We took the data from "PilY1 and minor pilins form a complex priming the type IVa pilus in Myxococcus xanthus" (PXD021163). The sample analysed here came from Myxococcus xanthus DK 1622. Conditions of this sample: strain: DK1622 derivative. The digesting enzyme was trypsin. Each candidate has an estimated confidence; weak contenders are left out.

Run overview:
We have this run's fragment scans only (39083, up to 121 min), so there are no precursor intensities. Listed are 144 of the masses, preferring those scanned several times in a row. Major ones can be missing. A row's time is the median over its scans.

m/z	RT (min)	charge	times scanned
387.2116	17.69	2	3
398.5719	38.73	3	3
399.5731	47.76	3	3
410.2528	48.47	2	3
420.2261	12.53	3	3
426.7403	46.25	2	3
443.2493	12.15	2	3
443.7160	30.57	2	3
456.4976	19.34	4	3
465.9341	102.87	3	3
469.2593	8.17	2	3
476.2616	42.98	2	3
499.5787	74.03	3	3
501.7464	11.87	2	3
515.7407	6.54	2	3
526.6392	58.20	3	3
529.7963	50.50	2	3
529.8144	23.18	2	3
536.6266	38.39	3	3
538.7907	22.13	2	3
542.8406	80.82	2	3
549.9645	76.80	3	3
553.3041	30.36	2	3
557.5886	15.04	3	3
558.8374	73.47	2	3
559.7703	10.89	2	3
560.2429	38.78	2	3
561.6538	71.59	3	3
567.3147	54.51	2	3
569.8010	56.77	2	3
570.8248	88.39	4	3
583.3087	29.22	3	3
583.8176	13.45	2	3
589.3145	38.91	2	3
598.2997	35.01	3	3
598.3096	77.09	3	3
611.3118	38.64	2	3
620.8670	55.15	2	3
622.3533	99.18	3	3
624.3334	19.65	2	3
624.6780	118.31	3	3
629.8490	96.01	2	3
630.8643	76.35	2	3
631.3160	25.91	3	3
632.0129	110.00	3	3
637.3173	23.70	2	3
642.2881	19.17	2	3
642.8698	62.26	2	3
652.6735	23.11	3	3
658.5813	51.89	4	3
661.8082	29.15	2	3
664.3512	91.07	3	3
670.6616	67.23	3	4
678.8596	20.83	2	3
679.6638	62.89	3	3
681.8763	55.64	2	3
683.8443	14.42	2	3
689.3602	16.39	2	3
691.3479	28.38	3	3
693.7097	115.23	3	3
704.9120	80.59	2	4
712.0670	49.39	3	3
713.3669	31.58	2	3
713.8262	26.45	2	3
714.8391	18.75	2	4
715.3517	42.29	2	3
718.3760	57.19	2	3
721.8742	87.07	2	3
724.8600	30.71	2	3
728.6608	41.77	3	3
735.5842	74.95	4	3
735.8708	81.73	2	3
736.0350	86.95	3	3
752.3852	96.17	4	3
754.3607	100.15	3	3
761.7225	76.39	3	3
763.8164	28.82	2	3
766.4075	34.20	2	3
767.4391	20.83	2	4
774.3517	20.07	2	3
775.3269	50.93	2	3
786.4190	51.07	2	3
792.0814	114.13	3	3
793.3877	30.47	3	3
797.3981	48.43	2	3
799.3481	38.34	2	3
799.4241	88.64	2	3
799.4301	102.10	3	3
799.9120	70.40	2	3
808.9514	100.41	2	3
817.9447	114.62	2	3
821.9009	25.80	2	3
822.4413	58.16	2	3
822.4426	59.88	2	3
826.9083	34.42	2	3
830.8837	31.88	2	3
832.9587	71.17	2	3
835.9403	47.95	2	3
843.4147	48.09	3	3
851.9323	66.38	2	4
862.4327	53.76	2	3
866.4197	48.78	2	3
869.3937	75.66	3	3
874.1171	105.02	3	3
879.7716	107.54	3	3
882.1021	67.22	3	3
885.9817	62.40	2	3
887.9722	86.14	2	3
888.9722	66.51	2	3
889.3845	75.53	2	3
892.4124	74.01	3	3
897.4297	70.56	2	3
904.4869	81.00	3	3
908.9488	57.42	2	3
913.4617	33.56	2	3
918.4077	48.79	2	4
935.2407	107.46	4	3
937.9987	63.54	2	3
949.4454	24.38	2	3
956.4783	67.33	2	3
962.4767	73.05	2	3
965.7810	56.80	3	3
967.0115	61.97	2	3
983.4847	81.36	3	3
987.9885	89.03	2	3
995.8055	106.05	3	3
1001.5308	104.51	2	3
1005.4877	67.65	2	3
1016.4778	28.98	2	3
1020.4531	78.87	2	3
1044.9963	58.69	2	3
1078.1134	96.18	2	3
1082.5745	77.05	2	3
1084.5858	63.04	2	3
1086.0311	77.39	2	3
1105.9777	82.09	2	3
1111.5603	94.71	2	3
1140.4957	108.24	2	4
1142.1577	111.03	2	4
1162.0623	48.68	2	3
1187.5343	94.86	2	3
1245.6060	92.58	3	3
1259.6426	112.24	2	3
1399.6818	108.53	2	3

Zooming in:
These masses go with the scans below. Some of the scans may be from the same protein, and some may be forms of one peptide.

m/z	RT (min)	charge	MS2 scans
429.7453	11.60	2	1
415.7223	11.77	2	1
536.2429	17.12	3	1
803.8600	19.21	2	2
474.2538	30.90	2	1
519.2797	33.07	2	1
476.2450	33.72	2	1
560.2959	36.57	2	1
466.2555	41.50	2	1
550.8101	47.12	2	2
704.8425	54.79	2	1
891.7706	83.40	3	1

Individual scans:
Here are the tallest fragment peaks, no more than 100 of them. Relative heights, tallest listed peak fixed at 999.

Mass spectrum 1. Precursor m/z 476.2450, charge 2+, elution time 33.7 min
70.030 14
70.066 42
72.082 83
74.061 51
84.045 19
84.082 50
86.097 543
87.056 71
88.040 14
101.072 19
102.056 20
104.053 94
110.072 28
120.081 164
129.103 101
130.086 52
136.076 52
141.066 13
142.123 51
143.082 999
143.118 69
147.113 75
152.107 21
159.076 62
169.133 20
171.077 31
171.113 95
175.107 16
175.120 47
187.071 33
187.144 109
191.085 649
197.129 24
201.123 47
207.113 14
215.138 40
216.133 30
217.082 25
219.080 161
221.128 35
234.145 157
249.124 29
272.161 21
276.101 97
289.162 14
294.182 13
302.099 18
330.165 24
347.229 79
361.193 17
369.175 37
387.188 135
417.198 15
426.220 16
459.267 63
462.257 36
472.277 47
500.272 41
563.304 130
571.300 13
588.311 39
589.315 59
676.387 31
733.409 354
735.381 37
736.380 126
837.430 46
Assignment: SMGITDISK - 0.99
Identified fragments:
  74.061 immonium T
  84.082 immonium K-NH3
  86.097 immonium L/I
  88.040 immonium D
  104.053 immonium M
  129.103 y(1)-H2O
  130.086 y(1)-NH3
  143.118 int(GI-CO)
  147.113 y(1)
  171.113 int(GI)
  187.144 int(IT-CO)
  191.085 a(2)
  197.129 int(IT-H2O)
  201.123 int(IS)
  215.138 int(IT)
  216.133 y(2)-H2O
  217.082 int(TD)
  219.080 b(2)
  234.145 y(2)
  272.161 int(GIT)
  276.101 b(3)
  330.165 int(ITD)
  347.229 y(3)
  387.188 int(GITD)
  417.198 int(TDIS)
  462.257 y(4)
  563.304 y(5)
  676.387 y(6)
  733.409 y(7)

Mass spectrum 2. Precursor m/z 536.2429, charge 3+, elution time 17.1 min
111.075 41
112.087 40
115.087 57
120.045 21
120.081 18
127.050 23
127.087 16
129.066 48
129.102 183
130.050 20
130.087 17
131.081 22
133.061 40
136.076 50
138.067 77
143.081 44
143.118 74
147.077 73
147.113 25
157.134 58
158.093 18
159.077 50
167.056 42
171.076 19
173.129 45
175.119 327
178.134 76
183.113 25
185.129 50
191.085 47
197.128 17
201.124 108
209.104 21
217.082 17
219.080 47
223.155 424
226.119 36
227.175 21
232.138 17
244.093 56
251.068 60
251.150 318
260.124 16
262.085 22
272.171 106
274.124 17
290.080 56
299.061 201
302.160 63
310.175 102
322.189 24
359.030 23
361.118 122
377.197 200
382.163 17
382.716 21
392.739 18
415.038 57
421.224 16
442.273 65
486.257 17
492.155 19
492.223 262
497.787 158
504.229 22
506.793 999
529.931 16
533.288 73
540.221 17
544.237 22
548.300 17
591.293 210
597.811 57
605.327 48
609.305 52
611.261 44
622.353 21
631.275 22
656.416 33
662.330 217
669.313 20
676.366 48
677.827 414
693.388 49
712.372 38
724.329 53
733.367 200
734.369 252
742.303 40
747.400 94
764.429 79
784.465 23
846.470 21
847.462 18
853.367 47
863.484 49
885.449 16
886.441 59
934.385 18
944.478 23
Assignment: GNKDESDQAAVDAMR - 0.99
Identified fragments:
  112.087 immonium R-NH3
  158.093 y(1)-NH3
  175.119 y(1)
  272.171 a(3)
  377.197 y(3)
  492.223 y(4)
  544.237 b(5)
  591.293 y(5)
  631.275 b(6)
  662.330 y(6)
  733.367 y(7)
Apparently also in the isolation window: HLC(+57.02)EAMVAAGHRPR (3+, m/z 535.60): b(2) 251.150, b(4) 540.221, b(5) 611.261, y(5) 622.353, y(6) 693.388, b(6) 742.303, y(7) 764.429

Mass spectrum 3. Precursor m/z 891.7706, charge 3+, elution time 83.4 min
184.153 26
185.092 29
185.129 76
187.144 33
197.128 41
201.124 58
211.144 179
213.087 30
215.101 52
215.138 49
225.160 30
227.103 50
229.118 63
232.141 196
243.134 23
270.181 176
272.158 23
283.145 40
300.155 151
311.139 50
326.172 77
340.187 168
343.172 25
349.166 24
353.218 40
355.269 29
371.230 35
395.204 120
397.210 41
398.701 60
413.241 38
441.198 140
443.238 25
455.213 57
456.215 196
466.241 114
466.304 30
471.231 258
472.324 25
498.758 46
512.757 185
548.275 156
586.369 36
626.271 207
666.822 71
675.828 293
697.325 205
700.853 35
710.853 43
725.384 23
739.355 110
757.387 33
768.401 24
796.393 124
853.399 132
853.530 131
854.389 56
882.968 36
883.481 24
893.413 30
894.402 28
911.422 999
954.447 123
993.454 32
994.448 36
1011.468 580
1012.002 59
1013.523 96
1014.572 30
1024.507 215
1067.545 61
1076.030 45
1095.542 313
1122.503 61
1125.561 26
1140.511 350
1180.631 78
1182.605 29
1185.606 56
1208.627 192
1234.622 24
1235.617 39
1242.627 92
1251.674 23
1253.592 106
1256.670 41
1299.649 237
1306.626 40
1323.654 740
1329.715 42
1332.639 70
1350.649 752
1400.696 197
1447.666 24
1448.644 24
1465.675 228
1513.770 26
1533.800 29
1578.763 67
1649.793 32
Assignment: RGEGAPEVDIALDPLEGTNLC(+57.02)AYGR - 0.99
Identified fragments:
  185.092 int(DP-CO)
  185.129 int(IA)
  201.124 int(EV-CO)
  211.144 int(PL)
  213.087 int(DP)
  215.101 int(VD)
  215.138 int(LE-CO)
  227.103 int(PE)
  229.118 int(EV)
  232.141 y(2)
  243.134 int(LE)
  300.155 int(DIA)
  326.172 int(PEV)
  340.187 int(PLE)
  343.172 b(3)
  349.166 b(7)++
  395.204 y(3)
  397.210 int(APEV)
  398.701 b(8)++
  413.241 int(DIAL)
  441.198 int(PEVD)
  443.238 a(5)
  455.213 int(DPLE)
  456.215 b(9)++
  466.241 y(4)
  471.231 b(5)
  512.757 b(10)++
  548.275 b(11)++
  626.271 y(5)
  666.822 y(12)-H2O++
  675.828 y(12)++
  697.325 b(7)
  710.853 b(14)++
  739.355 y(6)
  768.401 a(8)
  796.393 b(8)
  853.399 y(7)
  893.413 b(9)-H2O
  894.402 b(9)-NH3
  911.422 b(9)
  954.447 y(8)
  993.454 y(9)-H2O
  994.448 y(9)-NH3
  1011.468 y(9)
  1024.507 b(10)
  1067.545 a(11)
  1095.542 b(11)
  1122.503 y(10)-H2O
  1140.511 y(10)
  1180.631 a(12)
  1208.627 b(12)
  1253.592 y(11)
  1306.626 b(13)-NH3
  1323.654 b(13)
  1332.639 y(12)-H2O
  1350.649 y(12)
  1447.666 y(13)-H2O
  1448.644 y(13)-NH3
  1465.675 y(13)
  1533.800 b(15)
  1578.763 y(14)
  1649.793 y(15)

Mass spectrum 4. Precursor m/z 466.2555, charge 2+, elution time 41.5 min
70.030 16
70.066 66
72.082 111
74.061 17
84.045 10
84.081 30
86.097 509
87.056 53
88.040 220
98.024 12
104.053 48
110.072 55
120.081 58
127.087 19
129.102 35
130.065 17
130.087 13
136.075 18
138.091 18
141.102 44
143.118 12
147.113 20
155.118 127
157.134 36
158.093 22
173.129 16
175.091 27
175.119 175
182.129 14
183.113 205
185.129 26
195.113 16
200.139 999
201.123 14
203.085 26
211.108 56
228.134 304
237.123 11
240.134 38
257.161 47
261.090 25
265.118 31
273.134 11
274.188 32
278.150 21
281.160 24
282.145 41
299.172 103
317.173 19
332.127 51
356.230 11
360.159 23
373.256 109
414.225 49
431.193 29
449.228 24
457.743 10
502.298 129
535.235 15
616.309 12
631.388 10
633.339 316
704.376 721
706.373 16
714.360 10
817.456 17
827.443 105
Assignment: NLAMEVVR - 0.99
Identified fragments:
  72.082 immonium V
  84.045 immonium E-H2O
  86.097 immonium L/I
  87.056 a(1)
  104.053 immonium M
  157.134 int(LA-CO)
  158.093 y(1)-NH3
  175.091 int(AM-CO)
  175.119 y(1)
  185.129 int(LA)
  200.139 a(2)
  203.085 int(AM)
  211.108 b(2)-NH3
  228.134 b(2)
  257.161 y(2)-NH3
  261.090 int(ME)
  274.188 y(2)
  281.160 b(3)-H2O
  282.145 b(3)-NH3
  299.172 b(3)
  317.173 y(5)++
  332.127 int(AME)
  356.230 y(3)-NH3
  360.159 int(MEV)
  373.256 y(3)
  431.193 int(AMEV)
  457.743 parent-NH3++
  502.298 y(4)
  616.309 y(5)-NH3
  633.339 y(5)
  704.376 y(6)
  817.456 y(7)

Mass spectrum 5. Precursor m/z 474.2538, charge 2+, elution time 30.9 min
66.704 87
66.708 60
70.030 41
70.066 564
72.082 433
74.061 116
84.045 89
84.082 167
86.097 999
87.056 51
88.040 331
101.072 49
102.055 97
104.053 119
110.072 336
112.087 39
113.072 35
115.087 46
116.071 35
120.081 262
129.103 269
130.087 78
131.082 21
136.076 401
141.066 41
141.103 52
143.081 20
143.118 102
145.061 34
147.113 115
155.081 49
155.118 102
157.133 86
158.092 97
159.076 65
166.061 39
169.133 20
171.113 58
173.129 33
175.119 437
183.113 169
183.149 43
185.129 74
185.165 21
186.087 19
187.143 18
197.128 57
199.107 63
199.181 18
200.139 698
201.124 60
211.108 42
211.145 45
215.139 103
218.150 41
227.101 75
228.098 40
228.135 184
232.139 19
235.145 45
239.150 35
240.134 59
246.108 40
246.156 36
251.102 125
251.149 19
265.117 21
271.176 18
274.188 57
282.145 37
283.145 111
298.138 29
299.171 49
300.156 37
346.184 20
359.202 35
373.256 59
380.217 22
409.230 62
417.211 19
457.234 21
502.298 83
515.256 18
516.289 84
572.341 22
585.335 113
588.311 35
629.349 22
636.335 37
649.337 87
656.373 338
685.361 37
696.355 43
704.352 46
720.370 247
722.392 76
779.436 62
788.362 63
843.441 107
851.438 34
Relative to scan 4, this peptide measures about 16.00 Da heavier. The peaks in common include scan 4's b(2), b(3), y(1), y(2), y(3) and y(4). Moved by the same mass: scan 4's y(5) to 649.337, y(6) to 720.370.
Assignment: NLAM(+15.99)EVVR - 0.99
Identified fragments:
  72.082 immonium V
  84.045 immonium E-H2O
  86.097 immonium L/I
  87.056 a(1)
  102.055 immonium E
  104.053 immonium M
  112.087 immonium R-NH3
  158.092 y(1)-NH3
  175.119 y(1)
  200.139 a(2)
  211.108 b(2)-NH3
  228.135 b(2)
  271.176 a(3)
  274.188 y(2)
  282.145 b(3)-NH3
  299.171 b(3)
  373.256 y(3)
  502.298 y(4)
  585.335 y(5)-CH4SO
  649.337 y(5)
  656.373 y(6)-CH4SO
  720.370 y(6)

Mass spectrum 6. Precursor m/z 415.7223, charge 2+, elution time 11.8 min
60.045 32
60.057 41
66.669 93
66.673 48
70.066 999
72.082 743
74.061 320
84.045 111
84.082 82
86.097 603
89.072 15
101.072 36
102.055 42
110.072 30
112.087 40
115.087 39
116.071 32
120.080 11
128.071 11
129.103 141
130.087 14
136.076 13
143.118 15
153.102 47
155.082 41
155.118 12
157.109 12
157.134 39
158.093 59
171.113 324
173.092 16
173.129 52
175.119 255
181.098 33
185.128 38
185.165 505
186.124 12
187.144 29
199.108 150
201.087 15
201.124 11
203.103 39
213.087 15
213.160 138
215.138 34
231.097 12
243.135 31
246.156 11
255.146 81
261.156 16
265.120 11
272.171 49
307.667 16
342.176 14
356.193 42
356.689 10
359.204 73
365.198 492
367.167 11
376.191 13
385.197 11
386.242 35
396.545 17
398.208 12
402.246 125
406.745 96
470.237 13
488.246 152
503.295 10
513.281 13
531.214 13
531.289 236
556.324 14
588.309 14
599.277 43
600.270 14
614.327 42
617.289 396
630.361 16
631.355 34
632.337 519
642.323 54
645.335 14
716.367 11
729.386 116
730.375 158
Assignment: TPTENLR - 0.99
Identified fragments:
  70.066 immonium P
  74.061 a(1)
  84.045 immonium E-H2O
  86.097 immonium L/I
  102.055 immonium E
  112.087 immonium R-NH3
  157.109 y(1)-H2O
  158.093 y(1)-NH3
  171.113 a(2)
  175.119 y(1)
  181.098 b(2)-H2O
  199.108 b(2)
  203.103 int(TE-CO)
  213.087 int(TE-H2O)
  231.097 int(TE)
  307.667 y(5)-H2O++
  356.193 y(6)-H2O++
  356.689 y(6)-NH3++
  365.198 y(6)++
  402.246 y(3)
  513.281 y(4)-H2O
  531.289 y(4)
  614.327 y(5)-H2O
  632.337 y(5)
  729.386 y(6)

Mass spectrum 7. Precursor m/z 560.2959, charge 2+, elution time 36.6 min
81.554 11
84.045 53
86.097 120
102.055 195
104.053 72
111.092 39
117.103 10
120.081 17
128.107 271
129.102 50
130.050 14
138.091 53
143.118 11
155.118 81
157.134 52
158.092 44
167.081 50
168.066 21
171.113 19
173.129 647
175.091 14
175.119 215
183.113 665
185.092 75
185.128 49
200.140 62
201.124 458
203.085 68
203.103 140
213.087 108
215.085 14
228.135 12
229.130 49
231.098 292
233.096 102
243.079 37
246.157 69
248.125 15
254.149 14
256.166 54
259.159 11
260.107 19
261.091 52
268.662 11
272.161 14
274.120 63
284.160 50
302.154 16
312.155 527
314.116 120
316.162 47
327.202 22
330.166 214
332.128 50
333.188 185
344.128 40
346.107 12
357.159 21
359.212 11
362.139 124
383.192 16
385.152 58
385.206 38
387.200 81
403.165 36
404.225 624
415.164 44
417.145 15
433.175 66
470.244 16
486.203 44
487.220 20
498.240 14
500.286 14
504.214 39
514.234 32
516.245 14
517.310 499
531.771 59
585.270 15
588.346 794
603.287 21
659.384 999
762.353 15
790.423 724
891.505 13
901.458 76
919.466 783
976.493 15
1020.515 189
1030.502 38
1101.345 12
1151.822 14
Assignment: VTEMAAIASAR - 0.99
Identified fragments:
  84.045 immonium E-H2O
  86.097 immonium L/I
  102.055 immonium E
  104.053 immonium M
  157.134 int(AI-CO)
  158.092 y(1)-NH3
  173.129 a(2)
  175.091 int(MA-CO)
  175.119 y(1)
  183.113 b(2)-H2O
  185.128 int(AI)
  201.124 b(2)
  203.085 int(MA)
  203.103 int(TE-CO)
  213.087 int(TE-H2O)
  229.130 y(2)-NH3
  231.098 int(TE)
  233.096 int(EM-CO)
  243.079 int(EM-H2O)
  246.157 y(2)
  254.149 int(IAS-H2O)
  256.166 int(AAI)
  259.159 y(5)++
  261.091 int(EM)
  272.161 int(IAS)
  274.120 int(MAA)
  312.155 b(3)-H2O
  314.116 int(EMA-H2O)
  316.162 y(3)-NH3
  327.202 int(AAIA)
  330.166 b(3)
  332.128 int(EMA)
  333.188 y(3)
  344.128 int(TEM-H2O)
  362.139 int(TEM)
  387.200 y(4)-NH3
  403.165 int(EMAA)
  404.225 y(4)
  433.175 int(TEMA)
  500.286 y(5)-NH3
  514.234 b(5)-H2O
  517.310 y(5)
  585.270 b(6)-H2O
  588.346 y(6)
  603.287 b(6)
  659.384 y(7)
  790.423 y(8)
  901.458 y(9)-H2O
  919.466 y(9)
  1020.515 y(10)

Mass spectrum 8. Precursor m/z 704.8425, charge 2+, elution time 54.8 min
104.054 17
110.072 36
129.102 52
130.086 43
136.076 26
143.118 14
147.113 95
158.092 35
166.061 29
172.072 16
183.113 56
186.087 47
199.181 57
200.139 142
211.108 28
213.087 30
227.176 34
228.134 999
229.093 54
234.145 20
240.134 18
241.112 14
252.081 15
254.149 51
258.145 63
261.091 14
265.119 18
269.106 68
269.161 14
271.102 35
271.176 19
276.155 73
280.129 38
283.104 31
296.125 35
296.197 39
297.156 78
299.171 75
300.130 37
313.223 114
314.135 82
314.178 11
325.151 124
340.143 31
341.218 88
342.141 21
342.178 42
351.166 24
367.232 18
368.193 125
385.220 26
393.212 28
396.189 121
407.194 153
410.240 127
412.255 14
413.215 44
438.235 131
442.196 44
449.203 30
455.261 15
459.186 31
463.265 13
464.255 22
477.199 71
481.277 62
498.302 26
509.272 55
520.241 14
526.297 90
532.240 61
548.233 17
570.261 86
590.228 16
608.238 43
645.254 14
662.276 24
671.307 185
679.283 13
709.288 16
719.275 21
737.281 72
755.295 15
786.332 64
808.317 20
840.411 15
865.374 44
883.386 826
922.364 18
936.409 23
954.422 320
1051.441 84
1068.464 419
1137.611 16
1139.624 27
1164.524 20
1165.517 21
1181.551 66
Assignment: GGLLNAPDTYMEK - 0.99
Identified fragments:
  104.054 immonium M
  129.102 y(1)-H2O
  130.086 y(1)-NH3
  136.076 immonium Y
  147.113 y(1)
  158.092 int(NA-CO)
  186.087 int(NA)
  199.181 int(LL-CO)
  200.139 a(3)
  213.087 int(PD)
  227.176 int(LL)
  228.134 b(3)
  258.145 y(2)-H2O
  261.091 int(ME)
  265.119 int(TY)
  276.155 y(2)
  296.125 int(PDT-H2O)
  299.171 int(LNA)
  313.223 a(4)
  314.135 int(PDT)
  341.218 b(4)
  407.194 y(3)
  412.255 int(LLNA)
  438.235 b(5)-NH3
  442.196 y(7)++
  455.261 b(5)
  477.199 int(PDTY)
  498.302 a(6)
  509.272 b(6)-NH3
  526.297 b(6)
  570.261 y(4)
  608.238 int(PDTYM)
  671.307 y(5)
  737.281 int(PDTYME)
  786.332 y(6)
  865.374 y(7)-H2O
  883.386 y(7)
  936.409 y(8)-H2O
  954.422 y(8)
  1051.441 y(9)-NH3
  1068.464 y(9)
  1164.524 y(10)-NH3
  1181.551 y(10)

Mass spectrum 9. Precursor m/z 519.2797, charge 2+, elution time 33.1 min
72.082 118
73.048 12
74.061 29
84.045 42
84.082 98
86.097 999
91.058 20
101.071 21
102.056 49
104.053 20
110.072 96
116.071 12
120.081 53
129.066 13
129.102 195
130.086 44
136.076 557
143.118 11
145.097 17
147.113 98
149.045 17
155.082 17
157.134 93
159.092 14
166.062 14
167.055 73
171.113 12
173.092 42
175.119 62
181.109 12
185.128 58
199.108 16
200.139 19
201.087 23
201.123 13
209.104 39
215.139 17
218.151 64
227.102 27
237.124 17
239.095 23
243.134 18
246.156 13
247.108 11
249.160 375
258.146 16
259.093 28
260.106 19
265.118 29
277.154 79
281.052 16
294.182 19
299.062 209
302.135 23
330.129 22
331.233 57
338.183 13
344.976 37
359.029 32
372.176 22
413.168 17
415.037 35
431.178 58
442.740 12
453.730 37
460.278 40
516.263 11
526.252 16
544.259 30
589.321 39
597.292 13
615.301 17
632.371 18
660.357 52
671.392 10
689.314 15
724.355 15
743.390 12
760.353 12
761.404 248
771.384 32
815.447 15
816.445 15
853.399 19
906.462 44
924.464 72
Assignment: IYTAEELAK - 0.99
Identified fragments:
  74.061 immonium T
  84.045 immonium E-H2O
  84.082 immonium K-NH3
  86.097 immonium L/I
  102.056 immonium E
  129.102 y(1)-H2O
  130.086 y(1)-NH3
  136.076 immonium Y
  145.097 int(TA-CO)
  147.113 y(1)
  155.082 int(TA-H2O)
  157.134 int(LA-CO)
  173.092 int(TA)
  185.128 int(LA)
  200.139 y(2)-H2O
  201.087 int(AE)
  201.123 y(2)-NH3
  215.139 int(EL-CO)
  218.151 y(2)
  237.124 int(YT-CO)
  243.134 int(EL)
  247.108 int(YT-H2O)
  249.160 a(2)
  259.093 int(EE)
  265.118 int(YT)
  277.154 b(2)
  302.135 int(TAE)
  330.129 int(AEE)
  331.233 y(3)
  372.176 int(EEL)
  431.178 int(TAEE)
  453.730 y(8)-H2O++
  460.278 y(4)
  589.321 y(5)
  660.357 y(6)
  689.314 b(6)-H2O
  743.390 y(7)-H2O
  761.404 y(7)
  906.462 y(8)-H2O
  924.464 y(8)

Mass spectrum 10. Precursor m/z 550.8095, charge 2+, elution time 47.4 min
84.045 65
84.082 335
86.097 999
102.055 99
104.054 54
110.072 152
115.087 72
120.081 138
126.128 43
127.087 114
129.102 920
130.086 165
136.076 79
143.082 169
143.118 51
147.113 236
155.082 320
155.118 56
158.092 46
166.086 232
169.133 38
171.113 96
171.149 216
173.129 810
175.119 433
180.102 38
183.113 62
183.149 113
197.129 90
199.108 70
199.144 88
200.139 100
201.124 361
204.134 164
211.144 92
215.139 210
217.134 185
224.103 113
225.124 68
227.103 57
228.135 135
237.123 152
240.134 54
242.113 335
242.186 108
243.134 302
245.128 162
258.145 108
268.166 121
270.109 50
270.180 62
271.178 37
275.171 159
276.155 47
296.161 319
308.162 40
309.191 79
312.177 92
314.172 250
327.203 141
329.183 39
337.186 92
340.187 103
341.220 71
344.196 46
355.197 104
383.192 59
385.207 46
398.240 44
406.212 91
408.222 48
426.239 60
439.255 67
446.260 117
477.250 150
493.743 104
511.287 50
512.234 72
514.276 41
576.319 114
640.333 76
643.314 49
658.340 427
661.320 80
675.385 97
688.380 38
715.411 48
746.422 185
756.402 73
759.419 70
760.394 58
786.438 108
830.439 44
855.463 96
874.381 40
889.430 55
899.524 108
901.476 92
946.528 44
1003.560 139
Assignment: PGSIAVVAMAGK - 0.99
Identified fragments:
  84.082 immonium K-NH3
  86.097 immonium L/I
  104.054 immonium M
  127.087 a(2)
  129.102 y(1)-H2O
  130.086 y(1)-NH3
  147.113 y(1)
  155.082 b(2)
  204.134 y(2)
  224.103 b(3)-H2O
  242.113 b(3)
  258.145 y(3)-NH3
  270.180 int(AVV)
  275.171 y(3)
  327.203 a(4)
  329.183 int(GSIA)
  337.186 b(4)-H2O
  341.220 int(AVVA)
  355.197 b(4)
  398.240 a(5)
  406.212 y(4)
  408.222 b(5)-H2O
  426.239 b(5)
  477.250 y(5)
  576.319 y(6)
  675.385 y(7)
  746.422 y(8)
  1003.560 y(11)

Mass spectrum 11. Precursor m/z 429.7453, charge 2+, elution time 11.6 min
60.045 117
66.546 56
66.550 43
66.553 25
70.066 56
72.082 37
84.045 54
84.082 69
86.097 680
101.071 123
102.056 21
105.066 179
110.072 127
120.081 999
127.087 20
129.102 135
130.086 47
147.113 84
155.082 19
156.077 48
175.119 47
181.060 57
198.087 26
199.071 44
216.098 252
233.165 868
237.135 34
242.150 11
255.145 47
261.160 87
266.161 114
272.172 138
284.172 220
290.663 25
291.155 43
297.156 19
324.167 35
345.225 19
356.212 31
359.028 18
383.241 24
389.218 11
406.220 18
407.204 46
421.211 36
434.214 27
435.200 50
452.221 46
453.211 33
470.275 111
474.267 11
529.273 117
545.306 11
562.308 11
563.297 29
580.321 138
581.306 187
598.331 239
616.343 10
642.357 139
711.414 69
Assignment: FIQSVHK - 0.99
Identified fragments:
  60.045 immonium S
  72.082 immonium V
  84.045 immonium Q-NH3
  84.082 immonium K-NH3
  86.097 immonium L/I
  101.071 immonium Q
  110.072 immonium H
  120.081 immonium F
  129.102 y(1)-H2O
  130.086 y(1)-NH3
  147.113 y(1)
  198.087 int(QS-H2O)
  216.098 int(QS)
  233.165 a(2)
  237.135 int(VH)
  242.150 int(IQ)
  261.160 b(2)
  266.161 y(2)-H2O
  284.172 y(2)
  290.663 y(5)-H2O++
  291.155 y(5)-NH3++
  324.167 int(SVH)
  356.212 y(6)++
  383.241 y(3)
  389.218 b(3)
  470.275 y(4)
  580.321 y(5)-H2O
  581.306 y(5)-NH3
  598.331 y(5)
  711.414 y(6)

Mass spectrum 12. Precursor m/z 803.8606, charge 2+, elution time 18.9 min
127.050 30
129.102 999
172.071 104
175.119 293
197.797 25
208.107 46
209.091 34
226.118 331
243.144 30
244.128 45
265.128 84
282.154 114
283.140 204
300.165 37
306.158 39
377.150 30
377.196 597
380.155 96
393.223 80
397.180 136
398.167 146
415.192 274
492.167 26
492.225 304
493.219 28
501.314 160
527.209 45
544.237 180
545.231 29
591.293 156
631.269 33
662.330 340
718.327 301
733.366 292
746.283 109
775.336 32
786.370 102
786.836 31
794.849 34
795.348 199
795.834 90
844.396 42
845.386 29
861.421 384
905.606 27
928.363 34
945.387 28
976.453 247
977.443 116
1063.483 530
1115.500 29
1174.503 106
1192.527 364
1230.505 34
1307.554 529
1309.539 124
Same neutral mass as scan 2, in a different charge state, but 2 min later. Shared peaks include that scan's b(5), b(6), y(1), y(3), y(4), y(5), y(6) and y(7).
Assignment: GNKDESDQAAVDAMR - 0.99
Identified fragments:
  172.071 b(2)
  175.119 y(1)
  243.144 int(NK)
  244.128 int(KD)
  282.154 b(3)-H2O
  283.140 b(3)-NH3
  300.165 b(3)
  306.158 y(2)
  377.196 y(3)
  397.180 b(4)-H2O
  398.167 b(4)-NH3
  415.192 b(4)
  492.225 y(4)
  527.209 b(5)-NH3
  544.237 b(5)
  591.293 y(5)
  631.269 b(6)
  662.330 y(6)
  718.327 y(13)++
  733.366 y(7)
  746.283 b(7)
  775.336 y(14)++
  794.849 parent-H2O++
  795.348 parent-NH3++
  844.396 y(8)-NH3
  861.421 y(8)
  928.363 b(9)-NH3
  945.387 b(9)
  976.453 y(9)
  1063.483 y(10)
  1115.500 b(11)
  1174.503 y(11)-H2O
  1192.527 y(11)
  1230.505 b(12)
  1307.554 y(12)

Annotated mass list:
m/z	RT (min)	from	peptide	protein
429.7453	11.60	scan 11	FIQSVHK	glpX
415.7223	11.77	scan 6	TPTENLR	glpX
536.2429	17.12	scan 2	GNKDESDQAAVDAMR	glpX
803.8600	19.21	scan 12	GNKDESDQAAVDAMR	glpX
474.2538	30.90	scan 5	NLAM(+15.99)EVVR	glpX
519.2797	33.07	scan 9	IYTAEELAK	glpX
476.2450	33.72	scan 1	SMGITDISK	glpX
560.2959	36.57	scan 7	VTEMAAIASAR	glpX
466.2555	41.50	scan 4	NLAMEVVR	glpX
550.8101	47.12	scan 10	PGSIAVVAMAGK	glpX
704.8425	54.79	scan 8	GGLLNAPDTYMEK	glpX
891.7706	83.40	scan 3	RGEGAPEVDIALDPLEGTNLC(+57.02)AYGR	glpX

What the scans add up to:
- Scans 1, 2, 3, 4, 5, 6, 7, 8, 9, 10, 11 and 12: 10 peptides of Fructose-1,6-bisphosphatase (glpX, Q1D3Z7). These scans cover residues 4-22, 27-41, 75-124, 140-146, 247-264 and 306-312 of its 321 residues.